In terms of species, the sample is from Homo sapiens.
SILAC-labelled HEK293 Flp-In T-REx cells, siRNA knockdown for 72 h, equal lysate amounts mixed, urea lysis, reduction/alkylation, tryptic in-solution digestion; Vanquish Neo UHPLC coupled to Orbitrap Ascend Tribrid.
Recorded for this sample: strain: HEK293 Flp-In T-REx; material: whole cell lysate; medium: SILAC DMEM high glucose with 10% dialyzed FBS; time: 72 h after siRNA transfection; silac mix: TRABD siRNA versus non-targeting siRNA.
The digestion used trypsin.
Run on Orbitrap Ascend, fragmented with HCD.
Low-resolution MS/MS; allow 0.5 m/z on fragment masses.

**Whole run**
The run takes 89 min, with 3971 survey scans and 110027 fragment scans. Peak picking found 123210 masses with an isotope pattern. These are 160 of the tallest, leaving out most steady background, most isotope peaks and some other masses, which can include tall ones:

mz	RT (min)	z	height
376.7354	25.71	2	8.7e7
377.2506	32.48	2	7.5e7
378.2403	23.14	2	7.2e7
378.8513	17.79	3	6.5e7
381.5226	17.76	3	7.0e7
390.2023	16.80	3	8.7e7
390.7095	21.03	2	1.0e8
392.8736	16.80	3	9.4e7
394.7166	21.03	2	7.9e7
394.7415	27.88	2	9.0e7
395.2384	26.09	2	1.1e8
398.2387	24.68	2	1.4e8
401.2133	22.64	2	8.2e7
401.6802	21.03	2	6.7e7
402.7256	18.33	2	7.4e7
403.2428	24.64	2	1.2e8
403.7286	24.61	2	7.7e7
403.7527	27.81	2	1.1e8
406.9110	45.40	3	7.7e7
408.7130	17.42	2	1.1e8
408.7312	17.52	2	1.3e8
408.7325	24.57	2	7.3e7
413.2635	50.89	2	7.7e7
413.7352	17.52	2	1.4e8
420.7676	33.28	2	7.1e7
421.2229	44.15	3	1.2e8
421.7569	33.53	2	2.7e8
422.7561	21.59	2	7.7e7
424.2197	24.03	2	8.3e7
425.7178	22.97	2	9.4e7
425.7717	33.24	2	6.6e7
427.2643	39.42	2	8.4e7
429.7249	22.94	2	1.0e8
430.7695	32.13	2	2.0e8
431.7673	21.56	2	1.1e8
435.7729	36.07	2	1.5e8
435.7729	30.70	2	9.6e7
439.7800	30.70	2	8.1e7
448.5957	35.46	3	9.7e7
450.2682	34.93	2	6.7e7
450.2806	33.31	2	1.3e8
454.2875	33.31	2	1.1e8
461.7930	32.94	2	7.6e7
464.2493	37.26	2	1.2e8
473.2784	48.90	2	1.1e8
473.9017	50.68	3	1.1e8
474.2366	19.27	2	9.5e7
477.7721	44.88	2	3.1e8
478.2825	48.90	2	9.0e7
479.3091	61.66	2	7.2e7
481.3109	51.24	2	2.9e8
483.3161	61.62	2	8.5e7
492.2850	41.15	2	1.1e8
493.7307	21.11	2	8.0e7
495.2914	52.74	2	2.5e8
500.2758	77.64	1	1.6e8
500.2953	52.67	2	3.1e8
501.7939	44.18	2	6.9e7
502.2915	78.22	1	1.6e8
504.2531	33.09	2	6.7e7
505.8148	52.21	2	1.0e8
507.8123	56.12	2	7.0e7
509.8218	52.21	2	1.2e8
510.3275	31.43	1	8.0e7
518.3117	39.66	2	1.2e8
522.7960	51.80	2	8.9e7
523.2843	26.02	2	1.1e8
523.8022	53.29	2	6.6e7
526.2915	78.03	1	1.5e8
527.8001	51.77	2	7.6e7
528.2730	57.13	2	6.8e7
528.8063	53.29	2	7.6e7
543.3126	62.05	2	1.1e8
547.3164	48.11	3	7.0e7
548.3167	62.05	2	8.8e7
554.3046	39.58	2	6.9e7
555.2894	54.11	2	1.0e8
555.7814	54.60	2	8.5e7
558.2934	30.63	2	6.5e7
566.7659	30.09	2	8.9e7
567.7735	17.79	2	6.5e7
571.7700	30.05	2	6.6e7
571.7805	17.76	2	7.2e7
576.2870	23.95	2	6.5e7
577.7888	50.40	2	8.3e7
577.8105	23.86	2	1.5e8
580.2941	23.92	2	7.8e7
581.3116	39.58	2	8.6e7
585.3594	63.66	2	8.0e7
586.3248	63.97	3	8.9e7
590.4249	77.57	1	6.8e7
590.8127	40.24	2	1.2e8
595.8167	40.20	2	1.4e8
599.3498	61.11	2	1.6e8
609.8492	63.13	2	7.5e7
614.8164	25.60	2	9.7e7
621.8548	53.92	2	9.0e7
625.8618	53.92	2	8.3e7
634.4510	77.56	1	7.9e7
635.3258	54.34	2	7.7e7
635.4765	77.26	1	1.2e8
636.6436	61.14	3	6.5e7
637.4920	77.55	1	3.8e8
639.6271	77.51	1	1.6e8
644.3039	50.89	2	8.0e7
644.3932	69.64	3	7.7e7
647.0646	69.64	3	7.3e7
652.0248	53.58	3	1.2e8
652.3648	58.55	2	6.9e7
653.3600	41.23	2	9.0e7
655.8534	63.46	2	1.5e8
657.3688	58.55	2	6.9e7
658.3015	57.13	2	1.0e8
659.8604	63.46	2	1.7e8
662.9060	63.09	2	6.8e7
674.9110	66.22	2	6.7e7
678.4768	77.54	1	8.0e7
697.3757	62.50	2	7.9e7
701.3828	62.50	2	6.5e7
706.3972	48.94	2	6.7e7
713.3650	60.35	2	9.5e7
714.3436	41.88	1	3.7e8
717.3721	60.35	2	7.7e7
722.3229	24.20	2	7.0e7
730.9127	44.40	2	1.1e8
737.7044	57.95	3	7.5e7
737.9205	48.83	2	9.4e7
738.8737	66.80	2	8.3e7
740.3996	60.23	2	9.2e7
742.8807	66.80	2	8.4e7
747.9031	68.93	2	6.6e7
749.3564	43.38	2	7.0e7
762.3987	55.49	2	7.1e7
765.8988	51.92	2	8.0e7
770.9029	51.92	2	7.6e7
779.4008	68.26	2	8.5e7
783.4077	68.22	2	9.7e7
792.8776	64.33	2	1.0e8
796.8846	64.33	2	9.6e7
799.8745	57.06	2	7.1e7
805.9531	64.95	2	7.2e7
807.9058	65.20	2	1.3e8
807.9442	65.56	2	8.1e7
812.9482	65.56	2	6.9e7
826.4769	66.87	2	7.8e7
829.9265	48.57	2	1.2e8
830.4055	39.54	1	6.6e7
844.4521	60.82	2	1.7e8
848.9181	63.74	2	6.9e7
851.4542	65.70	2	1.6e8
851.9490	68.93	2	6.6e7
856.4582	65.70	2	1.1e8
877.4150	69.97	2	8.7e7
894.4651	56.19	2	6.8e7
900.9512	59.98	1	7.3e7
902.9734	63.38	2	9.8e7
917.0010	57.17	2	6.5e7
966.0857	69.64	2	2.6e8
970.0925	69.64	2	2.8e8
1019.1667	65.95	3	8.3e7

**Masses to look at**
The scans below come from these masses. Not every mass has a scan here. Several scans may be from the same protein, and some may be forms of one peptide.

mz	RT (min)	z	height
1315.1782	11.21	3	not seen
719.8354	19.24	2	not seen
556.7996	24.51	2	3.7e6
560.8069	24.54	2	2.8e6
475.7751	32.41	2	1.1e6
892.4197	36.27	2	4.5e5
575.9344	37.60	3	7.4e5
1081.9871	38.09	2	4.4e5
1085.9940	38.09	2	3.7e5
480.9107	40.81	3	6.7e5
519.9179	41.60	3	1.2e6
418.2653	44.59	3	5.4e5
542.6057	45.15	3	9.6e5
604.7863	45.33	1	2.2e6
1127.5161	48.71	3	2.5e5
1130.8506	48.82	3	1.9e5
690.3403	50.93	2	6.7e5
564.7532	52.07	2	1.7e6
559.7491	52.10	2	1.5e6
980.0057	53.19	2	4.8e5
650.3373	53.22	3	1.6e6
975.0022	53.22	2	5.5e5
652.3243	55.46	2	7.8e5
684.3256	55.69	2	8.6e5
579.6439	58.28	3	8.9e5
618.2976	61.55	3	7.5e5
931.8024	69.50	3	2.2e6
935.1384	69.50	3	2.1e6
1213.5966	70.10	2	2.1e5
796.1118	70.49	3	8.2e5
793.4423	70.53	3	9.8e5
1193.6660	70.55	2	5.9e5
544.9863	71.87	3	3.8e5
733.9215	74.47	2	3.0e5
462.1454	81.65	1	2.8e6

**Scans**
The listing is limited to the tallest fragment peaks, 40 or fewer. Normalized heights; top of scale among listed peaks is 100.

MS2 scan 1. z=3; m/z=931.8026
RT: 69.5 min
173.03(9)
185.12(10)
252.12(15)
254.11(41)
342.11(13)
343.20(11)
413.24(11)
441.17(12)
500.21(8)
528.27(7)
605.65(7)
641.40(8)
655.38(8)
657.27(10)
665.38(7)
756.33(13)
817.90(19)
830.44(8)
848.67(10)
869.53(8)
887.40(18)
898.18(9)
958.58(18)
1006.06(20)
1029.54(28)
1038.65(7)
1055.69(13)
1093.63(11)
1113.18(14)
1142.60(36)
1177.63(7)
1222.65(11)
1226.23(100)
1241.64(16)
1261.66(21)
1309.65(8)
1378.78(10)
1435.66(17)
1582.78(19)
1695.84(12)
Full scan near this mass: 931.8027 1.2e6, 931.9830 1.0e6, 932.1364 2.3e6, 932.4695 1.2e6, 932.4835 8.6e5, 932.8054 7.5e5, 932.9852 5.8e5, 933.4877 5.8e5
Hits:
1. ATVAPEDVSEVIFGHVLAAGC[Carbamidomethyl]GQNPVR	firm
Protein: Acetyl-CoA acetyltransferase, cytosolic (ACAT2, Q9BWD1)
Peaks accounted for: 173.03 is b2+ | 254.11 is b3-H2O+ | 500.21 is b10++ | 528.27 is y15+++ | 830.44 is y7+ | 848.67 is y16++ | 887.40 is y8+ | 898.18 is y17++ | 958.58 is y9+ | 1006.06 is y19++ | 1029.54 is y10+ | 1055.69 is y20++ | 1113.18 is y21++ | 1142.60 is y11+ | 1177.63 is y22++ | 1226.23 is y23++ | 1241.64 is y12+ | 1261.66 is y24++ | 1378.78 is y13+ | 1435.66 is y14+ | 1582.78 is y15+ | 1695.84 is y16+

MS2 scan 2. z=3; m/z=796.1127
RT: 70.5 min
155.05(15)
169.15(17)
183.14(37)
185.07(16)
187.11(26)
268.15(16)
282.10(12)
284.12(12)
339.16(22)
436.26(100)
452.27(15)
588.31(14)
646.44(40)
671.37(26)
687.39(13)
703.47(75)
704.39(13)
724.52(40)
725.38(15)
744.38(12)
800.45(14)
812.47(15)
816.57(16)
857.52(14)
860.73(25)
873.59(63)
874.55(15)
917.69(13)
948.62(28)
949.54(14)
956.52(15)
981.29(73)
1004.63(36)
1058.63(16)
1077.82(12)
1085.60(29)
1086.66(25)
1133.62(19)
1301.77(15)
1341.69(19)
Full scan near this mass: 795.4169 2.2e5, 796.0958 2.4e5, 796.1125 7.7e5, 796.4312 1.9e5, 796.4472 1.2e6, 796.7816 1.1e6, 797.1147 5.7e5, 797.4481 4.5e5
Hits:
1. IVSWSQVGVEPSIMGIGPIPAIK[Label:13C(6)15N(2)]	firm
Protein: Acetyl-CoA acetyltransferase, cytosolic (ACAT2, Q9BWD1)
Peaks accounted for: 155.05 is y1+ | 185.07 is a2+ | 268.15 is y2+ | 282.10 is b3-H2O+ | 339.16 is y3+ | 436.26 is y4+ | 646.44 is y6+ | 703.47 is y7+ | 704.39 is y7+ M+1 | 800.45 is b7+ | 816.57 is y8+ | 857.52 is b8+ | 873.59 is y9+ | 874.55 is y9+ M+1 | 956.52 is b9+ | 1004.63 is y10+ | 1085.60 is b10+ | 1086.66 is b10+ M+1 | 1301.77 is y13+

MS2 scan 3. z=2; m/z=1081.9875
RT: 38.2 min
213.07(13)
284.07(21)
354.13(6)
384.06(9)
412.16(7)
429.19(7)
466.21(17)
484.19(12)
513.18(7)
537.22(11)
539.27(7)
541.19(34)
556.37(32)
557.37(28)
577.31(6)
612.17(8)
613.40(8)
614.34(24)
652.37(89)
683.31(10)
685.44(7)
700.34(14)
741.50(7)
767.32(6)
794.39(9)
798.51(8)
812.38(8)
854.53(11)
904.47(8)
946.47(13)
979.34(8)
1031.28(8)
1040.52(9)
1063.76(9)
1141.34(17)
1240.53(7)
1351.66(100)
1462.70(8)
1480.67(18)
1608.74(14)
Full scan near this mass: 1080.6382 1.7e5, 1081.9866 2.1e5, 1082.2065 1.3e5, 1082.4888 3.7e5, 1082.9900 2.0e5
Hits:
1. EAAPDAGAEPITADSDPAYSSK	firm
Protein: Cell cycle and apoptosis regulator protein 2 (CCAR2, Q8N163)
Peaks accounted for: 466.21 is b5-H2O+ or y4-H2O+ | 484.19 is b5+ or y4+ | 537.22 is b6-H2O+ | 612.17 is b7+ | 652.37 is y6+ | 683.31 is b8+ | 767.32 is y7+ | 794.39 is b9-H2O+ | 812.38 is b9+ | 854.53 is y8+ | 946.47 is y19++ | 1040.52 is y10+ | 1141.34 is y11+ | 1351.66 is y13+ | 1462.70 is y14-H2O+ | 1480.67 is y14+ | 1608.74 is y16+ or b17+

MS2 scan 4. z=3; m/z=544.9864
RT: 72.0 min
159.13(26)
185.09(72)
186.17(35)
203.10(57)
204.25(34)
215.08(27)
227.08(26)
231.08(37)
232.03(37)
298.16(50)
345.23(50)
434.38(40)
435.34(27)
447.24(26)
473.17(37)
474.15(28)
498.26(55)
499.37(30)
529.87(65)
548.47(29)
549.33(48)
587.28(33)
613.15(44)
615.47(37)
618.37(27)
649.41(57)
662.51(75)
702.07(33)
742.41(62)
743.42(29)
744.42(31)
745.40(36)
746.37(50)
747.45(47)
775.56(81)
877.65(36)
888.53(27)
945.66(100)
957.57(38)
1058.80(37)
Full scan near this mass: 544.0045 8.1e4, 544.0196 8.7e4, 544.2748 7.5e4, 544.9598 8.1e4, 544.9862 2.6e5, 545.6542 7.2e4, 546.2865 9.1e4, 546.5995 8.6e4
Hits:
1. TEC[Carbamidomethyl]ALLGLLLDLK[Label:13C(6)15N(2)]R[Label:13C(6)15N(4)]	firm
Protein: Plasma membrane calcium-transporting ATPase 1 (ATP2B1, P20020)
Peaks accounted for: 185.09 is y1+ | 203.10 is a2+ | 231.08 is b2+ | 434.38 is y3+ | 473.17 is y8++ | 529.87 is y9++ | 549.33 is y4+ | 662.51 is y5+ | 702.07 is y12++ | 745.40 is b7+ | 775.56 is y6+ | 888.53 is y7+ | 945.66 is y8+ | 1058.80 is y9+

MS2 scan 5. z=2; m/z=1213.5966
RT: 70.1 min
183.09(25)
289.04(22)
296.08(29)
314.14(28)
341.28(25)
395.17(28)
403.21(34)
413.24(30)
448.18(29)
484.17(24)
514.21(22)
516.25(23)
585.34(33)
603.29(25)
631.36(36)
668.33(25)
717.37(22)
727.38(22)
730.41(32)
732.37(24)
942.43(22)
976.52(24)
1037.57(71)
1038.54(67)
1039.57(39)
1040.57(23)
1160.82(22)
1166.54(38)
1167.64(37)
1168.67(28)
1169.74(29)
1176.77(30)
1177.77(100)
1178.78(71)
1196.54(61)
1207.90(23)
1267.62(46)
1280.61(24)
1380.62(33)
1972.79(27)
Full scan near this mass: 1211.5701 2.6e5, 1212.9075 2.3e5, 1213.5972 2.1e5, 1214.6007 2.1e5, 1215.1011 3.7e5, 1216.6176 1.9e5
Hits:
1. GALVLGYEGWLAGYQMNFETAK[Label:13C(6)15N(2)]	good
Protein: Non-selective voltage-gated ion channel VDAC1 (VDAC1, P21796)
Peaks accounted for: 341.28 is b4+ | 585.34 is y5-H2O+ | 603.29 is y5+ | 717.37 is y6+ | 976.52 is y8+ | 1196.54 is y10+ | 1267.62 is y11+ | 1380.62 is y12+ | 1972.79 is y17+

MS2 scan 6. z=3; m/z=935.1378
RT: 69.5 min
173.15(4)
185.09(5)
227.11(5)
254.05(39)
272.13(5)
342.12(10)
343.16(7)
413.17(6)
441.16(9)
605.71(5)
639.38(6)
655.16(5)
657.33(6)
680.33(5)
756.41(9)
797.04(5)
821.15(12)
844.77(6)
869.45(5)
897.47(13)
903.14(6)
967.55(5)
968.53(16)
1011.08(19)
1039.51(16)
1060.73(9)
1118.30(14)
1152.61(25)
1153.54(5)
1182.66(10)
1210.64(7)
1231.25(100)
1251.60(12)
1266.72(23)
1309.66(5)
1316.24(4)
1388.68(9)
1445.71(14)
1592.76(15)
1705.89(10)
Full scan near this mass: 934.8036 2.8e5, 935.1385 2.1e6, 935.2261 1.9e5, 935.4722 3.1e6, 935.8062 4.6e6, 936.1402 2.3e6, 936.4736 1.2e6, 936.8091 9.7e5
Relative to scan 1, the neutral mass is about 10.01 Da heavier. Shared peaks include scan 1's b2+. Moved by the same mass: that scan's y8+ to 897.47, y9+ to 968.53, y10+ to 1039.51, y11+ to 1152.61, y12+ to 1251.60.
Hits:
1. ATVAPEDVSEVIFGHVLAAGC[Carbamidomethyl]GQNPVR[Label:13C(6)15N(4)]	firm
Protein: Acetyl-CoA acetyltransferase, cytosolic (ACAT2, Q9BWD1)
Peaks accounted for: 173.15 is b2+ | 185.09 is y1+ | 254.05 is b3-H2O+ | 272.13 is b3+ | 680.33 is y6+ | 797.04 is y15++ | 821.15 is y23+++ | 897.47 is y8+ | 903.14 is y17++ | 967.55 is y18++ | 968.53 is y9+ | 1011.08 is y19++ | 1039.51 is y10+ | 1060.73 is y20++ | 1118.30 is y21++ | 1152.61 is y11+ | 1153.54 is y11+ M+1 | 1182.66 is y22++ | 1231.25 is y23++ | 1251.60 is y12+ | 1266.72 is y24++ | 1316.24 is y25++ | 1388.68 is y13+ | 1445.71 is y14+ | 1592.76 is y15+ | 1705.89 is y16+

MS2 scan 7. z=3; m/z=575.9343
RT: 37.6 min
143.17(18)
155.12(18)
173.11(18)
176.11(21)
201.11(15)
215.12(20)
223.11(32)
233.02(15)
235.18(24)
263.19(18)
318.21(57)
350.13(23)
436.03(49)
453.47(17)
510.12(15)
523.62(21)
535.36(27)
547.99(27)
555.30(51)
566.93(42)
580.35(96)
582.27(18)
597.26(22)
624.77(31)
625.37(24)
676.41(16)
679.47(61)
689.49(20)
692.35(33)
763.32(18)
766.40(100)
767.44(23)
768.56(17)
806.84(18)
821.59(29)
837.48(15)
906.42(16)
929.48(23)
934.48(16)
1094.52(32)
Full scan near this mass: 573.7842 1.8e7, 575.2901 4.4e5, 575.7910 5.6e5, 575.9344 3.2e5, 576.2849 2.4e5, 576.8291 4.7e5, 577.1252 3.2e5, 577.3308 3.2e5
Hits:
1. LSGC[Carbamidomethyl]DVC[Carbamidomethyl]LEHPSVSR[Label:13C(6)15N(4)]	firm
Protein: Kanadaptin (SLC4A1AP, Q9BWU0)
Peaks accounted for: 173.11 is a2+ | 201.11 is b2+ | 453.47 is b8++ | 547.99 is y9++ | 555.30 is y5+ | 597.26 is y10++ | 692.35 is y6+ | 763.32 is y13++ | 806.84 is y14++ | 821.59 is y7+ | 934.48 is y8+ | 1094.52 is y9+

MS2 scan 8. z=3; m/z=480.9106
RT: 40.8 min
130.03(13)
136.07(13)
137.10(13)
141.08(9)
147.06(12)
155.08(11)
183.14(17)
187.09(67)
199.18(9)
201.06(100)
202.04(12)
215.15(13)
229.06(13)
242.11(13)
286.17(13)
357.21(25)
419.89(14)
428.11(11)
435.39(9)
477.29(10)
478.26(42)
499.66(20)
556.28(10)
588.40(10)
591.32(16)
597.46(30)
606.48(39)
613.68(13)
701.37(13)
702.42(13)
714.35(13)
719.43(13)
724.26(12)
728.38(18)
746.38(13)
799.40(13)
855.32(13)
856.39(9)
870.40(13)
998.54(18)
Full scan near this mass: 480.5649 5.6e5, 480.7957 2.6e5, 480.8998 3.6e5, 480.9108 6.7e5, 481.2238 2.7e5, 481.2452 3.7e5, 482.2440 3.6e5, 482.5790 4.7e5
Hits:
1. TIDLGAAAHYTGDK[Label:13C(6)15N(2)]	firm
Protein: Clathrin interactor 1 (CLINT1, Q14677)
Peaks accounted for: 136.07 is immonium Y | 155.08 is y1+ | 187.09 is a2+ | 215.15 is b2+ | 357.21 is b8++ | 428.11 is y4+ | 499.66 is y10++ | 556.28 is y11++ | 591.32 is y5+ | 728.38 is y6+ | 799.40 is y7+ | 870.40 is y8+ | 998.54 is y10+

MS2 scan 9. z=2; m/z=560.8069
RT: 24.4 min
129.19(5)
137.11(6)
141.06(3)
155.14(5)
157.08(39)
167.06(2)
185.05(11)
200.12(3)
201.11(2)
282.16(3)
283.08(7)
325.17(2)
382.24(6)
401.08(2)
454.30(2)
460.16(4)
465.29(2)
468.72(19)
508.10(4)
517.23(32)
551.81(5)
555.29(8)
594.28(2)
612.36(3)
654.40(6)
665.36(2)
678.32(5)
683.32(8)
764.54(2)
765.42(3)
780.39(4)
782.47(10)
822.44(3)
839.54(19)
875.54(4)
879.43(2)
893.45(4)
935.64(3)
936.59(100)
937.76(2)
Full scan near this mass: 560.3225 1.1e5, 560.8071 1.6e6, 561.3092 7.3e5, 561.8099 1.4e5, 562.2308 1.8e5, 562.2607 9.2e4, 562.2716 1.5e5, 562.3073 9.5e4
Hits:
1. SPPGQVTEAVK[Label:13C(6)15N(2)]	firm
Protein: Aldo-keto reductase family 1 member B1 (AKR1B1, P15121)
Peaks accounted for: 137.11 is y1-H2O+ | 155.14 is y1+ | 157.08 is a2+ | 167.06 is b2-H2O+ | 185.05 is b2+ | 282.16 is b3+ | 325.17 is y3+ | 454.30 is y4+ | 468.72 is y9++ | 517.23 is y10++ | 551.81 is parent-H2O++ | 555.29 is y5+ | 654.40 is y6+ | 764.54 is y7-H2O+ | 765.42 is y7-NH3+ | 782.47 is y7+ | 822.44 is y8-NH3+ | 839.54 is y8+ | 936.59 is y9+ | 937.76 is y9+ M+1

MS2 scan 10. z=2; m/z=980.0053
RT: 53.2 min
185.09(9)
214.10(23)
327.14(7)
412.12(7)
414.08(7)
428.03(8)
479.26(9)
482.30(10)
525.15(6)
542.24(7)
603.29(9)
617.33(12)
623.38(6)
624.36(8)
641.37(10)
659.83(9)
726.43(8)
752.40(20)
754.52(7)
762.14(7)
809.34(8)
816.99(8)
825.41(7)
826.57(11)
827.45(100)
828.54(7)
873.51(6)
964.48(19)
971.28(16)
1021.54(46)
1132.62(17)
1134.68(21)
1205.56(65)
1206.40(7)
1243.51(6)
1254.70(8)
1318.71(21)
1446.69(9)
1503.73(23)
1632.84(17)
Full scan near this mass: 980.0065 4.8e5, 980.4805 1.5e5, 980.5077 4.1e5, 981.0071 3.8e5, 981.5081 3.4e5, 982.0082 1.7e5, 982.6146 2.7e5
Hits:
1. VNIEGGAIALGHPLGASGC[Carbamidomethyl]R[Label:13C(6)15N(4)]	firm
Protein: Acetyl-CoA acetyltransferase, cytosolic (ACAT2, Q9BWD1)
Peaks accounted for: 185.09 is y1+ | 214.10 is b2+ | 603.29 is y12++ | 617.33 is y6+ | 623.38 is b7-H2O+ | 624.36 is b7-NH3+ | 641.37 is b7+ | 659.83 is y13++ | 726.43 is a8+ | 752.40 is y16++ | 754.52 is b8+ | 809.34 is y8-H2O+ | 816.99 is y17++ | 825.41 is b9+ | 827.45 is y8+ | 828.54 is y8+ M+1 | 873.51 is y18++ | 964.48 is y9+ | 971.28 is parent-H2O++ | 1021.54 is y10+ | 1132.62 is b12+ | 1134.68 is y11+ | 1205.56 is y12+ | 1206.40 is y12+ M+1 | 1318.71 is y13+ | 1446.69 is y15+ | 1503.73 is y16+ | 1632.84 is y17+

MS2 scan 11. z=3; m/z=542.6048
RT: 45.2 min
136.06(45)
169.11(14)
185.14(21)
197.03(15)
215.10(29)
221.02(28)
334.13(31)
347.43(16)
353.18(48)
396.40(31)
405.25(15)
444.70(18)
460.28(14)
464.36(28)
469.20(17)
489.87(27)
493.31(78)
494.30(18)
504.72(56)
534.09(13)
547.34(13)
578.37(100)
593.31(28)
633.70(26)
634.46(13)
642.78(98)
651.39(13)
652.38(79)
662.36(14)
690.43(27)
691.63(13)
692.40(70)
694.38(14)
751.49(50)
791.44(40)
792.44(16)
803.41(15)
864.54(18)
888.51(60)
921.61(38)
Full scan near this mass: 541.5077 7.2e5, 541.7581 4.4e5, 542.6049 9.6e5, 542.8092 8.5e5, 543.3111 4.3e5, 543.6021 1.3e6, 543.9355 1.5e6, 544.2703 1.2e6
Hits:
1. ELVEFAQDDDR[Label:13C(6)15N(4)]LR[Label:13C(6)15N(4)]	firm
Protein: Clathrin interactor 1 (CLINT1, Q14677)
Peaks accounted for: 185.14 is y1+ | 215.10 is a2+ | 405.25 is y6++ | 460.28 is y7-H2O++ | 464.36 is y3+ | 469.20 is y7++ | 504.72 is y8++ | 578.37 is y9++ | 642.78 is y10++ | 692.40 is y11++ | 694.38 is y5+

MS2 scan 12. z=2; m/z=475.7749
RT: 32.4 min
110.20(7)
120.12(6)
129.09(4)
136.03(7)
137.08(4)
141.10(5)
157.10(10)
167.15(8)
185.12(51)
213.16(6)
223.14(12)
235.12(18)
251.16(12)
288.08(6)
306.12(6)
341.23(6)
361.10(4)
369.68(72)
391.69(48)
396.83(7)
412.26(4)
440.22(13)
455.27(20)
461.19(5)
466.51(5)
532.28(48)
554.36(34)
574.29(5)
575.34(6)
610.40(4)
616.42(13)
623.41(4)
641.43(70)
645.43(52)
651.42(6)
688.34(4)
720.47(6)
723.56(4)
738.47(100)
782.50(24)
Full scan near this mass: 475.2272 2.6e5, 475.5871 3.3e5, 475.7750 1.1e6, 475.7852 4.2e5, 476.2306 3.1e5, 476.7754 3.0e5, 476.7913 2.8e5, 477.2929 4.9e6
Hits:
1. APHLAYLR[Label:13C(6)15N(4)]	firm
Protein: Acetyl-CoA acetyltransferase, cytosolic (ACAT2, Q9BWD1)
Peaks accounted for: 110.20 is immonium H | 136.03 is immonium Y | 141.10 is a2+ | 167.15 is y1-H2O+ | 185.12 is y1+ | 288.08 is b3-H2O+ | 306.12 is b3+ | 391.69 is y6++ | 440.22 is y7++ | 461.19 is y3+ | 532.28 is y4+ | 645.43 is y5+ | 782.50 is y6+

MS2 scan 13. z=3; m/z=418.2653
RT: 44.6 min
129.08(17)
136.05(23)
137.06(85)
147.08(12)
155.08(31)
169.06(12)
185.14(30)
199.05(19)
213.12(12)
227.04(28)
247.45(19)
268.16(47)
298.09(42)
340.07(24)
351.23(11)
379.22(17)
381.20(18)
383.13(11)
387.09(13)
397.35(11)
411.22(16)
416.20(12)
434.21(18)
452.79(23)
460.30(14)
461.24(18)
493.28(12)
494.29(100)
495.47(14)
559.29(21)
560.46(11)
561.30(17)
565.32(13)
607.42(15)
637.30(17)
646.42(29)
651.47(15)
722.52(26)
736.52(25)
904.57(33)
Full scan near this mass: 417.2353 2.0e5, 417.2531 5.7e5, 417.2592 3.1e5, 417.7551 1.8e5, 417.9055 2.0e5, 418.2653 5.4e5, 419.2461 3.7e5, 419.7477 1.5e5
Hits:
1. IVK[Label:13C(6)15N(2)]PAEIPELK[Label:13C(6)15N(2)]	firm
Protein: Kanadaptin (SLC4A1AP, Q9BWU0)
Peaks accounted for: 137.06 is y1-H2O+ | 155.08 is y1+ | 185.14 is a2+ | 213.12 is b2+ | 268.16 is y2+ | 379.22 is y3-H2O+ | 397.35 is y3+ | 452.79 is y8++ | 493.28 is b9++ | 494.29 is y4+ | 495.47 is y4+ M+1 | 561.30 is y10-H2O++ | 607.42 is y5+ | 646.42 is b6+ | 736.52 is y6+ | 904.57 is y8+

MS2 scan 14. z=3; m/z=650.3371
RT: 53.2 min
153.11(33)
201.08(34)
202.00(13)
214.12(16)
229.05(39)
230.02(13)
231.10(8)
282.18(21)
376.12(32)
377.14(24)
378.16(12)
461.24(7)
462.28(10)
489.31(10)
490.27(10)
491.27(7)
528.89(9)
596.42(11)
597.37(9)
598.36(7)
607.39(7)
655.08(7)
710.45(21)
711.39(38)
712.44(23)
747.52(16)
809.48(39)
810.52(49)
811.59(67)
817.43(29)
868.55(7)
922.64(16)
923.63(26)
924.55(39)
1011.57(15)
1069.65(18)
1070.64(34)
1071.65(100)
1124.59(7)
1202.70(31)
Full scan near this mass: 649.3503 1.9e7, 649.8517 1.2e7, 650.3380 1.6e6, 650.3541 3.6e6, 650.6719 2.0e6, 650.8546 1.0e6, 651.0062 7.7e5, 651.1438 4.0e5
Against scan 10, this peptide measures about 10.01 Da lighter. Recurring here: that scan's b2+. Moved by the same mass, divided by the ion's charge: that scan's y6+ to 607.39, y8+ to 817.43, y10+ to 1011.57, y11+ to 1124.59, y13++ to 655.08.
Hits:
1. VNIEGGAIALGHPLGASGC[Carbamidomethyl]R	good
Protein: Acetyl-CoA acetyltransferase, cytosolic (ACAT2, Q9BWD1)
Peaks accounted for: 214.12 is b2+ | 462.28 is y4-NH3+ | 489.31 is b11-H2O++ | 607.39 is y6+ | 655.08 is y13++ | 747.52 is y16++ | 811.59 is y17++ | 817.43 is y8+ | 868.55 is y18++ | 1011.57 is y10+ | 1124.59 is y11+

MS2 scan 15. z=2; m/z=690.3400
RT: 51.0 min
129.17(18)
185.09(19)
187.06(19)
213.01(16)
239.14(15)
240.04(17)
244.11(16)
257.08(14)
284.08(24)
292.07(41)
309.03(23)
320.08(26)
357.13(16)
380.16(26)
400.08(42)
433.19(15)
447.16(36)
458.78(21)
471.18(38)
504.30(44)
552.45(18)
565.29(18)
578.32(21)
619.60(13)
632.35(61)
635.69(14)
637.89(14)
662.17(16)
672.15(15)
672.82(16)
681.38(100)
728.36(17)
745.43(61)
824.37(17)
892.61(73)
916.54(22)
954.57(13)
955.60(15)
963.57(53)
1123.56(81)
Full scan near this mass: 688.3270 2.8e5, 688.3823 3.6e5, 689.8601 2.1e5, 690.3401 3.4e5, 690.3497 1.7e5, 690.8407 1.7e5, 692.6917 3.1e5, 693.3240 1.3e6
Hits:
1. QQC[Carbamidomethyl]AFIQFATR[Label:13C(6)15N(4)]	firm
Protein: Pre-mRNA-splicing factor RBM22 (RBM22, Q9NW64)
Peaks accounted for: 185.09 is y1+ | 239.14 is b2-H2O+ | 240.04 is b2-NH3+ | 257.08 is b2+ | 357.13 is y3+ | 400.08 is b3-NH3+ | 447.16 is y7++ | 471.18 is b4-NH3+ | 504.30 is y4+ | 632.35 is y5+ | 681.38 is parent-H2O++ | 728.36 is y6-NH3+ | 745.43 is y6+ | 892.61 is y7+ | 963.57 is y8+ | 1123.56 is y9+

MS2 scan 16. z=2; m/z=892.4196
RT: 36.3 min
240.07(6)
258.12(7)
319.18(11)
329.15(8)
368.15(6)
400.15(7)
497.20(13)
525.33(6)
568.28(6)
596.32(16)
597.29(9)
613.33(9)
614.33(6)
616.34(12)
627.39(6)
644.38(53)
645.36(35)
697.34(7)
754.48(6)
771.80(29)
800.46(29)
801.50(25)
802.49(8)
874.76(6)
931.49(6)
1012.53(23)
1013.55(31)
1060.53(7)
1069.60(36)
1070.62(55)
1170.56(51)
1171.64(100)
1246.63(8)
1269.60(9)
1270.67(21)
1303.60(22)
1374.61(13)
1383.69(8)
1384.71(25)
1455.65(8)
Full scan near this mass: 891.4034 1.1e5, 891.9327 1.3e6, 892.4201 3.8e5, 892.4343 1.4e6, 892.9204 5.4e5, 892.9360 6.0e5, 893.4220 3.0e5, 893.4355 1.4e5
Hits:
1. LGAPAAGGEEEWGQQQR	firm
Protein: Protein HEXIM1 (HEXIM1, O94992)
Peaks accounted for: 616.34 is y5+ | 771.80 is y14++ | 931.49 is y7+ | 1060.53 is y8+ | 1246.63 is y10+ | 1303.60 is y11+ | 1374.61 is y12+

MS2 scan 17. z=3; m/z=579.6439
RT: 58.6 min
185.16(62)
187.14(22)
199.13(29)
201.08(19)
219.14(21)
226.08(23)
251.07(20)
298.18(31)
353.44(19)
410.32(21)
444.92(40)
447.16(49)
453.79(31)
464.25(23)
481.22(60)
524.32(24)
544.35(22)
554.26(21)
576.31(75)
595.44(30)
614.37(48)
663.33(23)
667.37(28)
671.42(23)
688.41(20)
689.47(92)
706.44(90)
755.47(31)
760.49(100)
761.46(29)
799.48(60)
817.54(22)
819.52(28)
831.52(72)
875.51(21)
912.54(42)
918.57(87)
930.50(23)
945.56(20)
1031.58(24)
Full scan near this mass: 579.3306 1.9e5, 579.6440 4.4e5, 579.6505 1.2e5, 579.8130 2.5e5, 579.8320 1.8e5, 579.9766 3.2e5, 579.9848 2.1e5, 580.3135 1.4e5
Hits:
1. IHTEPQLSAALEYVR[Label:13C(6)15N(4)]	firm
Protein: Glutamine--tRNA ligase (QARS1, P47897)
Peaks accounted for: 185.16 is y1+ | 251.07 is b2+ | 410.32 is b7++ | 444.92 is b8-H2O++ | 447.16 is y3+ | 453.79 is b8++ | 481.22 is b4+ | 576.31 is y4+ | 671.42 is y5-H2O+ | 688.41 is b6-H2O+ | 689.47 is y5+ | 706.44 is b6+ | 760.49 is y6+ | 761.46 is y6+ M+1 | 819.52 is b7+ | 831.52 is y7+ | 918.57 is y8+ | 1031.58 is y9+

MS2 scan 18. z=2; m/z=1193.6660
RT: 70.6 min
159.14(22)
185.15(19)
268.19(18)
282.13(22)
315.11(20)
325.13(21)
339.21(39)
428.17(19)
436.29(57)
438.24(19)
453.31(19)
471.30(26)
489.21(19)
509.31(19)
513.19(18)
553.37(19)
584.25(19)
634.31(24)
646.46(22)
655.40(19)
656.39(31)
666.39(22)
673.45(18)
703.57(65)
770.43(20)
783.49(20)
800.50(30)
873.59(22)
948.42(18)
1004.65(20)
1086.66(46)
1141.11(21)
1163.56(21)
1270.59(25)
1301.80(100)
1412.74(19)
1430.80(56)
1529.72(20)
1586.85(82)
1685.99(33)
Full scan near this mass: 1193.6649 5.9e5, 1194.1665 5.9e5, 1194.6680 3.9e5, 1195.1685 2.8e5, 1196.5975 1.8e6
Same neutral mass as scan 2, in a different charge state and at about the same time. Recurring here: scan 2's y2+, y3+, y4+, y6+, y7+, y9+, y10+ and y13+.
Hits:
1. IVSWSQVGVEPSIMGIGPIPAIK[Label:13C(6)15N(2)]	firm
Protein: Acetyl-CoA acetyltransferase, cytosolic (ACAT2, Q9BWD1)
Peaks accounted for: 159.14 is immonium W | 185.15 is a2+ | 268.19 is y2+ | 282.13 is b3-H2O+ | 339.21 is y3+ | 436.29 is y4+ | 646.46 is y6+ | 673.45 is a6+ | 703.57 is y7+ | 783.49 is b7-NH3+ | 800.50 is b7+ | 873.59 is y9+ | 1004.65 is y10+ | 1301.80 is y13+ | 1412.74 is y14-H2O+ | 1430.80 is y14+ | 1586.85 is y16+ | 1685.99 is y17+

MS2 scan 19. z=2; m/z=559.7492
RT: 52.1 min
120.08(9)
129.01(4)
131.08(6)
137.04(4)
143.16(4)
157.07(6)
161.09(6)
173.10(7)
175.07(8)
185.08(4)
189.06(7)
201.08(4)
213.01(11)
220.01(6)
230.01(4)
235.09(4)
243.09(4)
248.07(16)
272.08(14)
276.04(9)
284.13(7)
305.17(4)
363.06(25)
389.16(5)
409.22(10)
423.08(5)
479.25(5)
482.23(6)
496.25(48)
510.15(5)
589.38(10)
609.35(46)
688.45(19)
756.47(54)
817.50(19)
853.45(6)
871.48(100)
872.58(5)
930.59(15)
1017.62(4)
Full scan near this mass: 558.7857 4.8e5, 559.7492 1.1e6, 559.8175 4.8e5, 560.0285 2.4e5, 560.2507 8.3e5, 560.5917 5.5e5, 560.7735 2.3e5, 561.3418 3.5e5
Hits:
1. SC[Carbamidomethyl]DFLSSFR	firm
Protein: Serpin B6 (SERPINB6, P35237)
Peaks accounted for: 120.08 is immonium F | 157.07 is y1-H2O+ | 175.07 is y1+ | 220.01 is a2+ | 230.01 is b2-H2O+ | 248.07 is b2+ | 363.06 is b3+ | 409.22 is y3+ | 479.25 is y4-NH3+ | 482.23 is a4+ | 496.25 is y4+ | 510.15 is b4+ | 609.35 is y5+ | 756.47 is y6+ | 853.45 is y7-H2O+ | 871.48 is y7+ | 872.58 is y7+ M+1

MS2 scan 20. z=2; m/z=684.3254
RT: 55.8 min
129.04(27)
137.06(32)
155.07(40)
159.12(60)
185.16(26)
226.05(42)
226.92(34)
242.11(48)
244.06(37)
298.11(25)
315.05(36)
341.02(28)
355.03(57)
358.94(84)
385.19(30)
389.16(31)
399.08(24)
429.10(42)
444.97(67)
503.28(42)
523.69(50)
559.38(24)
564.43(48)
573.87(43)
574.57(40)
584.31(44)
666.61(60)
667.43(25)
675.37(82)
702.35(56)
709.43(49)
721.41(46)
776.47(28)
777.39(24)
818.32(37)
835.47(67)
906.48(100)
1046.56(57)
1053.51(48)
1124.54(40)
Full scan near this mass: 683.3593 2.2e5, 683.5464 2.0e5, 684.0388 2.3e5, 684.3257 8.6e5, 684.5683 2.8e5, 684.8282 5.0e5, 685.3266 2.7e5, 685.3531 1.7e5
Hits:
1. QDAFANFANFSK[Label:13C(6)15N(2)]	firm
Protein: Clathrin interactor 1 (CLINT1, Q14677)
Peaks accounted for: 137.06 is y1-H2O+ | 155.07 is y1+ | 226.05 is b2-H2O+ | 242.11 is y2+ | 244.06 is b2+ | 298.11 is b3-NH3+ | 315.05 is b3+ | 389.16 is y3+ | 503.28 is y4+ | 675.37 is parent-H2O++ | 721.41 is y6+ | 776.47 is b7-H2O+ | 835.47 is y7+ | 906.48 is y8+ | 1053.51 is y9+ | 1124.54 is y10+

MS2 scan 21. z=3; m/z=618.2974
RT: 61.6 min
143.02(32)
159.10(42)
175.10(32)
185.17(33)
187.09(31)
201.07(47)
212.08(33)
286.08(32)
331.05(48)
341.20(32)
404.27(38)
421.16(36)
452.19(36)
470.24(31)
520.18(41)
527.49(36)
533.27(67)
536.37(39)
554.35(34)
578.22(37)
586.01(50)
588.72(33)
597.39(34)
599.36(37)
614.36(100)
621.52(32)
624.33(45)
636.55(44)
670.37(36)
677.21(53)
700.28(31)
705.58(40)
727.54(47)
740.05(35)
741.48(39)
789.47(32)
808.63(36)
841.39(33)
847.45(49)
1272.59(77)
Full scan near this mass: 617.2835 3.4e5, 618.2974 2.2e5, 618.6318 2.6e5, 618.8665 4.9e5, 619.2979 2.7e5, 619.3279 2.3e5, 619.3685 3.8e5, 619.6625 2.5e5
Hits:
1. C[Carbamidomethyl]GILHPGEDFLC[Carbamidomethyl]LEGK[Label:13C(6)15N(2)]	tentative
2. C[Carbamidomethyl]GIIHPGEDFLC[Carbamidomethyl]LEGK[Label:13C(6)15N(2)]	tentative
Leucine and isoleucine cannot be told apart here.
Protein: Plasma membrane calcium-transporting ATPase 1 (ATP2B1, P20020) (or a close relative)
Peaks accounted for (best match): 212.08 is y2+ | 331.05 is b3+ | 341.20 is y3+ | 588.72 is y10++ | 614.36 is y5+ | 700.28 is b12++ | 705.58 is y12++ | 727.54 is y6+ | 1272.59 is y11+

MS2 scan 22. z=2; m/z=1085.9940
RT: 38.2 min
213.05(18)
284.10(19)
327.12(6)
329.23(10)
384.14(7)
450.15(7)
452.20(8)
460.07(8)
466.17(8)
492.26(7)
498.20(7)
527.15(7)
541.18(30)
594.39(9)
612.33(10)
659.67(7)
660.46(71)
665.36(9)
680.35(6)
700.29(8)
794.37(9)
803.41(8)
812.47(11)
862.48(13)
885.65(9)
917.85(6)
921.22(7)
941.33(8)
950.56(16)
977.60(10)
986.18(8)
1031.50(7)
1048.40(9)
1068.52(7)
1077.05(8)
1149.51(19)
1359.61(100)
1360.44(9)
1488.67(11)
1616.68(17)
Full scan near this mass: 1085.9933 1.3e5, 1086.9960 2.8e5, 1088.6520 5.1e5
Compared with scan 3, this peptide measures about 8.01 Da heavier. The peaks in common include that scan's b7+ and b9+. Shifted by that mass: scan 3's y6+ to 660.46, y8+ to 862.48, y10+ to 1048.40, y11+ to 1149.51, y13+ to 1359.61.
Hits:
1. EAAPDAGAEPITADSDPAYSSK[Label:13C(6)15N(2)]	firm
Protein: Cell cycle and apoptosis regulator protein 2 (CCAR2, Q8N163)
Peaks accounted for: 329.23 is y3+ | 466.17 is b5-H2O+ | 492.26 is y4+ | 527.15 is a6+ | 594.39 is b7-H2O+ | 612.33 is b7+ | 660.46 is y6+ | 665.36 is b8-H2O+ | 680.35 is y13++ | 794.37 is b9-H2O+ | 812.47 is b9+ | 862.48 is y8+ | 950.56 is y19++ | 977.60 is y9+ | 986.18 is y20++ | 1031.50 is y10-NH3+ | 1048.40 is y10+ | 1077.05 is parent-H2O++ | 1149.51 is y11+ | 1359.61 is y13+ | 1360.44 is y13+ M+1 | 1488.67 is y14+ | 1616.68 is y16+

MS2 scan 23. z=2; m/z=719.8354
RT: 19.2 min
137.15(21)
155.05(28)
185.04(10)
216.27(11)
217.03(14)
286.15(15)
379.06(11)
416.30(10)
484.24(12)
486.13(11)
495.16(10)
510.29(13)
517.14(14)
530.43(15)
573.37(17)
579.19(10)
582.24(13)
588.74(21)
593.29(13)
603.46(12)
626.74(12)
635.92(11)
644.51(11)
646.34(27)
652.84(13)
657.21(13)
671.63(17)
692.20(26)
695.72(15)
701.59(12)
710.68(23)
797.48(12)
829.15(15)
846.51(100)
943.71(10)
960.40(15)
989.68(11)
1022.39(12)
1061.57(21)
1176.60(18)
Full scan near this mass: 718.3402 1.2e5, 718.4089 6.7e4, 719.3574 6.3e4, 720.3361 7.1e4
Hits:
1. FDDTNPEK[Label:13C(6)15N(2)]EEAK[Label:13C(6)15N(2)]	firm
Protein: Glutamine--tRNA ligase (QARS1, P47897)
Peaks accounted for: 137.15 is y1-H2O+ | 155.05 is y1+ | 484.24 is y4+ | 588.74 is y10++ | 593.29 is b5+ | 646.34 is y11++ | 710.68 is parent-H2O++ | 846.51 is y7+ | 960.40 is y8+ | 1061.57 is y9+ | 1176.60 is y10+

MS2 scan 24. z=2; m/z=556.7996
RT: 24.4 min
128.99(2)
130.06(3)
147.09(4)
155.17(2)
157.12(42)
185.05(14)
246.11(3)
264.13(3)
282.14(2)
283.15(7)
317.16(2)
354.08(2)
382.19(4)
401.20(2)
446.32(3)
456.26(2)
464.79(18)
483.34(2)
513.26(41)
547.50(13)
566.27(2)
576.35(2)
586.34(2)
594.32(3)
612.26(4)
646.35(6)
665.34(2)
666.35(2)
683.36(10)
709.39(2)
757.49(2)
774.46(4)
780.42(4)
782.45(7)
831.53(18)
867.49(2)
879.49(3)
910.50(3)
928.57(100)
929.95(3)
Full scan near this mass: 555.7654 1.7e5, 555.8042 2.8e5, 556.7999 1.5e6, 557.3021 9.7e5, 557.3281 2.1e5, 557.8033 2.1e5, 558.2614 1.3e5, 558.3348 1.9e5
Compared with scan 9, the neutral mass is about 8.01 Da lighter. Recurring here: scan 9's b2+ and b3+. Shifted by that mass: scan 9's y1+ to 147.09, y3+ to 317.16, y4+ to 446.32, y6+ to 646.35, y7+ to 774.46.
Hits:
1. SPPGQVTEAVK	firm
Protein: Aldo-keto reductase family 1 member B1 (AKR1B1, P15121)
Peaks accounted for: 130.06 is y1-NH3+ | 147.09 is y1+ | 157.12 is a2+ | 185.05 is b2+ | 246.11 is y2+ | 264.13 is b3-H2O+ | 282.14 is b3+ | 317.16 is y3+ | 446.32 is y4+ | 464.79 is y9++ | 513.26 is y10++ | 566.27 is b6+ | 646.35 is y6+ | 774.46 is y7+ | 831.53 is y8+ | 867.49 is b9+ | 910.50 is y9-H2O+ | 928.57 is y9+

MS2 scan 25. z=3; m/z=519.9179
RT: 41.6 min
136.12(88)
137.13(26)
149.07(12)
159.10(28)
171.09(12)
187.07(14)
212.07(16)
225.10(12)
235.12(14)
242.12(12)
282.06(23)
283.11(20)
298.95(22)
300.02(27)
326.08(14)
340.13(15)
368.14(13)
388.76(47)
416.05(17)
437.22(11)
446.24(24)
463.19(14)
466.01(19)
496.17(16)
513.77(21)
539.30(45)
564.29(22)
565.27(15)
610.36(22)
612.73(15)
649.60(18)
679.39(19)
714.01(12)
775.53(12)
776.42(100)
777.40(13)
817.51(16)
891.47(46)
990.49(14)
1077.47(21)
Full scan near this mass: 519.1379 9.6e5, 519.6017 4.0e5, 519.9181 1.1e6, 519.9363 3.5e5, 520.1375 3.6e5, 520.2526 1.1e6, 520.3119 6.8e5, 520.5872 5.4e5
Hits:
1. LGYFSVDPDSHQGK[Label:13C(6)15N(2)]	firm
Protein: Glutamine--tRNA ligase (QARS1, P47897)
Peaks accounted for: 136.12 is immonium Y | 171.09 is b2+ | 212.07 is y2+ | 340.13 is y3+ | 388.76 is y7++ | 437.22 is y8-H2O++ | 446.24 is y8++ | 463.19 is b4-H2O+ or y12+++ | 496.17 is y9++ | 539.30 is y10++ | 564.29 is y5+ | 612.73 is y11++ | 679.39 is y6+ | 714.01 is y13-H2O++ | 776.42 is y7+ | 777.40 is y7+ M+1 | 891.47 is y8+ | 990.49 is y9+ | 1077.47 is y10+

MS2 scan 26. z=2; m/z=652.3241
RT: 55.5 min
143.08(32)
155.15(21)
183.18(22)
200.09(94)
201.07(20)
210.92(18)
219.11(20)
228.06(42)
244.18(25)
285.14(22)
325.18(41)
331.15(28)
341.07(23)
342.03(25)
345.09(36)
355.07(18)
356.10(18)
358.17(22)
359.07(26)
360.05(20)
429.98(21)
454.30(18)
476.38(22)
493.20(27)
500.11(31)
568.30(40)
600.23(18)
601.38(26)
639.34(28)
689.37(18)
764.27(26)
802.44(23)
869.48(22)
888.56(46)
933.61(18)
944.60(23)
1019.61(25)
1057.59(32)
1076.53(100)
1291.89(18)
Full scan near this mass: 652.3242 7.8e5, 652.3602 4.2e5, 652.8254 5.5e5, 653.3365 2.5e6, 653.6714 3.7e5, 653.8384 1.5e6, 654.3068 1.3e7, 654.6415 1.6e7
Hits:
1. NLGMTDAFELGK[Label:13C(6)15N(2)]	firm
Protein: Serpin B6 (SERPINB6, P35237)
Peaks accounted for: 155.15 is y1+ | 200.09 is a2+ | 210.92 is b2-NH3+ | 228.06 is b2+ | 285.14 is b3+ | 325.18 is y3+ | 454.30 is y4+ | 500.11 is b5-NH3+ | 601.38 is y5+ | 888.56 is y8+ | 1019.61 is y9+ | 1076.53 is y10+

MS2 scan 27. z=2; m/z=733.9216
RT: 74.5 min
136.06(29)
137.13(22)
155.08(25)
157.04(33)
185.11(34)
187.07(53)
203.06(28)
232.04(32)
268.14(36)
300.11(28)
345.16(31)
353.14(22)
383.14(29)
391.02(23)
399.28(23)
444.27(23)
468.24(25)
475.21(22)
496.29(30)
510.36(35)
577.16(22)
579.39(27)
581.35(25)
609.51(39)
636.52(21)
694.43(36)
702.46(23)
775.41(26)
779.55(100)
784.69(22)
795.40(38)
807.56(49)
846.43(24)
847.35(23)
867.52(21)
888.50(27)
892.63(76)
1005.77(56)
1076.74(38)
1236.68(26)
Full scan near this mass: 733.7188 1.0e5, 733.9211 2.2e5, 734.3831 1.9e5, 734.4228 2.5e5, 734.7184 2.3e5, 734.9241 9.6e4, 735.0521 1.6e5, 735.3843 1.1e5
Relative to scan 4, the neutral mass is about 166.11 Da lighter. Shifted by that mass: that scan's y3+ to 268.14 (y2+ here), y4+ to 383.14 (y3+ here), y5+ to 496.29 (y4+ here), y6+ to 609.51 (y5+ here), y8+ to 779.55 (y7+ here).
Hits:
1. TEC[Carbamidomethyl]ALLGLLLDLK[Label:13C(6)15N(2)]	firm
Protein: Plasma membrane calcium-transporting ATPase 1 (ATP2B1, P20020)
Peaks accounted for: 155.08 is y1+ | 203.06 is a2+ | 268.14 is y2+ | 383.14 is y3+ | 391.02 is b3+ | 444.27 is b4-H2O+ | 496.29 is y4+ | 609.51 is y5+ | 779.55 is y7+ | 892.63 is y8+ | 1005.77 is y9+ | 1076.74 is y10+ | 1236.68 is y11+

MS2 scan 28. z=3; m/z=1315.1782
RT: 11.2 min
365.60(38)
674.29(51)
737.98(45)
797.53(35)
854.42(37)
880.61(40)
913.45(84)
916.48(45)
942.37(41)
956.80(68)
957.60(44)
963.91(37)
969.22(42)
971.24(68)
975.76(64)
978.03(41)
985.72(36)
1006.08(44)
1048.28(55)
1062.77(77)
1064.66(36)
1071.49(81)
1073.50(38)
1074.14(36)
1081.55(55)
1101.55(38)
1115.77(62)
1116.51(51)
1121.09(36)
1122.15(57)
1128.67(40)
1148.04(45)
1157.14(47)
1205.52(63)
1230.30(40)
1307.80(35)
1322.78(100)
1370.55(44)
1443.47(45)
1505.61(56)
Hits:
1. WELFDQHEESEEEENQNQEEESEDEEDTQSSK isolated at M+1	speculative
2. RAAAKSDDTSDDDFMEEGGEEDGGSDGMGGDGSEFLQR isolated at M+3	speculative
Another sequence also explains some of the peaks.
Peaks accounted for (best match): 942.37 is y16++

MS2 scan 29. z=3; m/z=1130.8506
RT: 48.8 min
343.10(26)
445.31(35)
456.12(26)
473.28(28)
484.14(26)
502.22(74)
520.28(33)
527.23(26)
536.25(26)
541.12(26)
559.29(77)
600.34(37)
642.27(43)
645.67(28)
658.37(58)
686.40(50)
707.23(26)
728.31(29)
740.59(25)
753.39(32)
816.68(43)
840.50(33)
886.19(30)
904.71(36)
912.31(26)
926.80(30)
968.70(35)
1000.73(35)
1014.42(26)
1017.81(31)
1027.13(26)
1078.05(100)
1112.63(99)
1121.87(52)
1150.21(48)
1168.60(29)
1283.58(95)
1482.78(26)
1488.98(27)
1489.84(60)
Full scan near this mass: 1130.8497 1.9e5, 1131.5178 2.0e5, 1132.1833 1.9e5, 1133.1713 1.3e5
Hits:
1. AAEAAPPTQEAQGETEPTEQAPDALEQAADTSR[Label:13C(6)15N(4)]	tentative
Protein: Cell cycle and apoptosis regulator protein 2 (CCAR2, Q8N163), if the peptide is right
Peaks accounted for: 343.10 is b4+ | 536.25 is y10++ | 541.12 is y5-H2O+ | 559.29 is y5+ | 642.27 is y12++ | 1000.73 is y9+ | 1168.60 is y11-H2O+ or y22-H2O++ | 1283.58 is y12+ | 1482.78 is y14+ | 1488.98 is y28++

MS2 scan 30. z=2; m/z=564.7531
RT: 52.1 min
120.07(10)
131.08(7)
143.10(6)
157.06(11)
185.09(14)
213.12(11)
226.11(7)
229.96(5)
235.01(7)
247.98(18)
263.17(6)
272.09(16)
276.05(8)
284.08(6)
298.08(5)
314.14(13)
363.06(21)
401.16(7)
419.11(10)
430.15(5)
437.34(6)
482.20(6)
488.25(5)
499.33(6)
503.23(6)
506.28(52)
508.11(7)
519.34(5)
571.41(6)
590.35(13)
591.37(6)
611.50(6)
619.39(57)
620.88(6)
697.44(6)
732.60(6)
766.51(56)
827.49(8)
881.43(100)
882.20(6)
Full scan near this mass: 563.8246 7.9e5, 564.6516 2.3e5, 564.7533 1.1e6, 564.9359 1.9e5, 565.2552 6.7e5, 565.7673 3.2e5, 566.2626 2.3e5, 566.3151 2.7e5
Relative to scan 19, the neutral mass is about 10.01 Da heavier. Recurring here: scan 19's b2+ and b3+. Shifted by that mass: that scan's y1+ to 185.09, y3+ to 419.11, y4+ to 506.28, y5+ to 619.39, y6+ to 766.51.
Hits:
1. SC[Carbamidomethyl]DFLSSFR[Label:13C(6)15N(4)]	firm
Protein: Serpin B6 (SERPINB6, P35237)
Peaks accounted for: 120.07 is immonium F | 185.09 is y1+ | 229.96 is b2-H2O+ | 247.98 is b2+ | 314.14 is y2-H2O+ | 363.06 is b3+ | 401.16 is y3-H2O+ | 419.11 is y3+ | 482.20 is a4+ | 488.25 is y4-H2O+ | 506.28 is y4+ | 619.39 is y5+ | 766.51 is y6+ | 881.43 is y7+

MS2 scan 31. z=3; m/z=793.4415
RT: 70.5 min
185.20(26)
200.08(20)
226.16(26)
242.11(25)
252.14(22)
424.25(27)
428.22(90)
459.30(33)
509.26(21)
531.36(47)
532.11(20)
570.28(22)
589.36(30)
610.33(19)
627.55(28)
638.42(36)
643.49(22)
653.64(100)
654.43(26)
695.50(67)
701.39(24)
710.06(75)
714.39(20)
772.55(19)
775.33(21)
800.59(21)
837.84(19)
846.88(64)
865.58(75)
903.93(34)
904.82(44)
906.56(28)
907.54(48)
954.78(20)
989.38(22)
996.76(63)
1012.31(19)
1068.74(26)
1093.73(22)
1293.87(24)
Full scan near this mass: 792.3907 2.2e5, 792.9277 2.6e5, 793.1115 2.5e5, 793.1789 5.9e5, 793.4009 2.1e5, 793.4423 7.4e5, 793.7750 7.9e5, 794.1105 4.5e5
Compared with scan 2, the neutral mass is about 8.01 Da lighter. The peaks in common include that scan's b7+. Moved by the same mass: that scan's y4+ to 428.22, y6+ to 638.42, y7+ to 695.50, y9+ to 865.58, y10+ to 996.76.
Hits:
1. IVSWSQVGVEPSIMGIGPIPAIK	good
Protein: Acetyl-CoA acetyltransferase, cytosolic (ACAT2, Q9BWD1)
Peaks accounted for: 185.20 is a2+ | 428.22 is y4+ | 638.42 is y6+ | 695.50 is y7+ | 701.39 is b6+ | 772.55 is a7+ | 800.59 is b7+ | 865.58 is y9+ | 903.93 is y18++ | 996.76 is y10+ | 1293.87 is y13+

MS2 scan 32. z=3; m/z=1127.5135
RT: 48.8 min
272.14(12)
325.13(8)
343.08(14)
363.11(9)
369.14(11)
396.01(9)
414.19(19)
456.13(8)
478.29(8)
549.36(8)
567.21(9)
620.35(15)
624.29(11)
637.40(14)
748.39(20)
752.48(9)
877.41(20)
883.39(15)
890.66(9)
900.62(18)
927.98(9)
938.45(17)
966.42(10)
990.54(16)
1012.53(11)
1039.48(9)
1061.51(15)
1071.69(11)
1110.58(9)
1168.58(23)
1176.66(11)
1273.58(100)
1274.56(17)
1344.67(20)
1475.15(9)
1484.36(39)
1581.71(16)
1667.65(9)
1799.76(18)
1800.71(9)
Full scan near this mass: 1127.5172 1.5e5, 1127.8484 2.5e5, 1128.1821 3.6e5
Hits:
1. AAEAAPPTQEAQGETEPTEQAPDALEQAADTSR	firm
Protein: Cell cycle and apoptosis regulator protein 2 (CCAR2, Q8N163)
Peaks accounted for: 272.14 is b3+ | 325.13 is b4-H2O+ | 343.08 is b4+ | 363.11 is y3+ | 414.19 is b5+ | 478.29 is y4+ | 549.36 is y5+ | 620.35 is y6+ | 637.40 is y12++ | 748.39 is y7+ | 877.41 is y8+ | 890.66 is b18++ | 900.62 is y17++ | 938.45 is a10+ | 966.42 is b10+ | 990.54 is y9+ | 1061.51 is y10+ | 1176.66 is y11+ | 1273.58 is y12+ | 1274.56 is y12+ M+1 | 1344.67 is y13+ | 1475.15 is y28-H2O++ | 1484.36 is y28++ | 1581.71 is b16+ | 1799.76 is y17+ | 1800.71 is y17+ M+1

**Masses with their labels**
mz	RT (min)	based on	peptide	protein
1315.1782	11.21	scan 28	WELFDQHEESEEEENQNQEEESEDEEDTQSSK isolated at M+1 (only a guess)	-
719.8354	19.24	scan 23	FDDTNPEK[Label:13C(6)15N(2)]EEAK[Label:13C(6)15N(2)]	QARS1
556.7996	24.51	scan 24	SPPGQVTEAVK	AKR1B1
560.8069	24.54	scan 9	SPPGQVTEAVK[Label:13C(6)15N(2)]	AKR1B1
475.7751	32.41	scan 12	APHLAYLR[Label:13C(6)15N(4)]	ACAT2
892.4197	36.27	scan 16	LGAPAAGGEEEWGQQQR	HEXIM1
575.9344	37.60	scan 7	LSGC[Carbamidomethyl]DVC[Carbamidomethyl]LEHPSVSR[Label:13C(6)15N(4)]	SLC4A1AP
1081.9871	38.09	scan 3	EAAPDAGAEPITADSDPAYSSK	CCAR2
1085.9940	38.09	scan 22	EAAPDAGAEPITADSDPAYSSK[Label:13C(6)15N(2)]	CCAR2
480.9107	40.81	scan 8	TIDLGAAAHYTGDK[Label:13C(6)15N(2)]	CLINT1
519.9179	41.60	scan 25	LGYFSVDPDSHQGK[Label:13C(6)15N(2)]	QARS1
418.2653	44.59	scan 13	IVK[Label:13C(6)15N(2)]PAEIPELK[Label:13C(6)15N(2)]	SLC4A1AP
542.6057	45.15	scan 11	ELVEFAQDDDR[Label:13C(6)15N(4)]LR[Label:13C(6)15N(4)]	CLINT1
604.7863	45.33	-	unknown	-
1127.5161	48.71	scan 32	AAEAAPPTQEAQGETEPTEQAPDALEQAADTSR	CCAR2
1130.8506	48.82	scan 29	AAEAAPPTQEAQGETEPTEQAPDALEQAADTSR[Label:13C(6)15N(4)] (uncertain)	CCAR2, if the peptide is right
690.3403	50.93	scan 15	QQC[Carbamidomethyl]AFIQFATR[Label:13C(6)15N(4)]	RBM22
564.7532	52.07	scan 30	SC[Carbamidomethyl]DFLSSFR[Label:13C(6)15N(4)]	SERPINB6
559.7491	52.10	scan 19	SC[Carbamidomethyl]DFLSSFR	SERPINB6
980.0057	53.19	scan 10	VNIEGGAIALGHPLGASGC[Carbamidomethyl]R[Label:13C(6)15N(4)]	ACAT2
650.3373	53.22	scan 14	VNIEGGAIALGHPLGASGC[Carbamidomethyl]R	ACAT2
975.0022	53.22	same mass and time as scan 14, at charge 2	VNIEGGAIALGHPLGASGC[Carbamidomethyl]R	ACAT2
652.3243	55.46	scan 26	NLGMTDAFELGK[Label:13C(6)15N(2)]	SERPINB6
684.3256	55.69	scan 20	QDAFANFANFSK[Label:13C(6)15N(2)]	CLINT1
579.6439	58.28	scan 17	IHTEPQLSAALEYVR[Label:13C(6)15N(4)]	QARS1
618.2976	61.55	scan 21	C[Carbamidomethyl]GILHPGEDFLC[Carbamidomethyl]LEGK[Label:13C(6)15N(2)] (I or L uncertain)	ATP2B1 (or a close relative)
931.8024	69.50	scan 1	ATVAPEDVSEVIFGHVLAAGC[Carbamidomethyl]GQNPVR	ACAT2
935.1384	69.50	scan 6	ATVAPEDVSEVIFGHVLAAGC[Carbamidomethyl]GQNPVR[Label:13C(6)15N(4)]	ACAT2
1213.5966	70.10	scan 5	GALVLGYEGWLAGYQMNFETAK[Label:13C(6)15N(2)]	VDAC1
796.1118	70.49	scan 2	IVSWSQVGVEPSIMGIGPIPAIK[Label:13C(6)15N(2)]	ACAT2
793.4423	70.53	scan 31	IVSWSQVGVEPSIMGIGPIPAIK	ACAT2
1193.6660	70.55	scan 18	IVSWSQVGVEPSIMGIGPIPAIK[Label:13C(6)15N(2)]	ACAT2
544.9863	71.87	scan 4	TEC[Carbamidomethyl]ALLGLLLDLK[Label:13C(6)15N(2)]R[Label:13C(6)15N(4)]	ATP2B1
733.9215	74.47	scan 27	TEC[Carbamidomethyl]ALLGLLLDLK[Label:13C(6)15N(2)]	ATP2B1
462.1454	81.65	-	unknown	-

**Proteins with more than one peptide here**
- Scans 1, 2, 6, 10, 12, 14, 18 and 31: 4 peptides of Acetyl-CoA acetyltransferase, cytosolic (ACAT2, Q9BWD1). These scans cover residues 45-71, 125-132, 280-302 and 342-361 of its 397 residues.
- Scans 3, 22 and 32: 2 peptides of Cell cycle and apoptosis regulator protein 2 (CCAR2, Q8N163). These scans cover residues 288-309 and 447-479 of its 923 residues. Scan 29 may belong here too.
- Scans 4, 21 and 27: 3 peptides of Plasma membrane calcium-transporting ATPase 1 (ATP2B1, P20020). These scans cover residues 545-558 and 722-737 of its 1220 residues. 1 of the peptides could also come from a close relative.
- Scans 7 and 13: 2 peptides of Kanadaptin (SLC4A1AP, Q9BWU0). These scans cover residues 140-154 and 523-533 of its 742 residues.
- Scans 8, 11 and 20: 3 peptides of Clathrin interactor 1 (CLINT1, Q14677). These scans cover residues 134-146, 284-297 and 614-625 of its 625 residues.
- Scans 17, 23 and 25: 3 peptides of Glutamine--tRNA ligase (QARS1, P47897). These scans cover residues 81-95, 302-313 and 746-759 of its 775 residues.
- Scans 19, 26 and 30: 2 peptides of Serpin B6 (SERPINB6, P35237). These scans cover residues 99-107 and 288-299 of its 376 residues.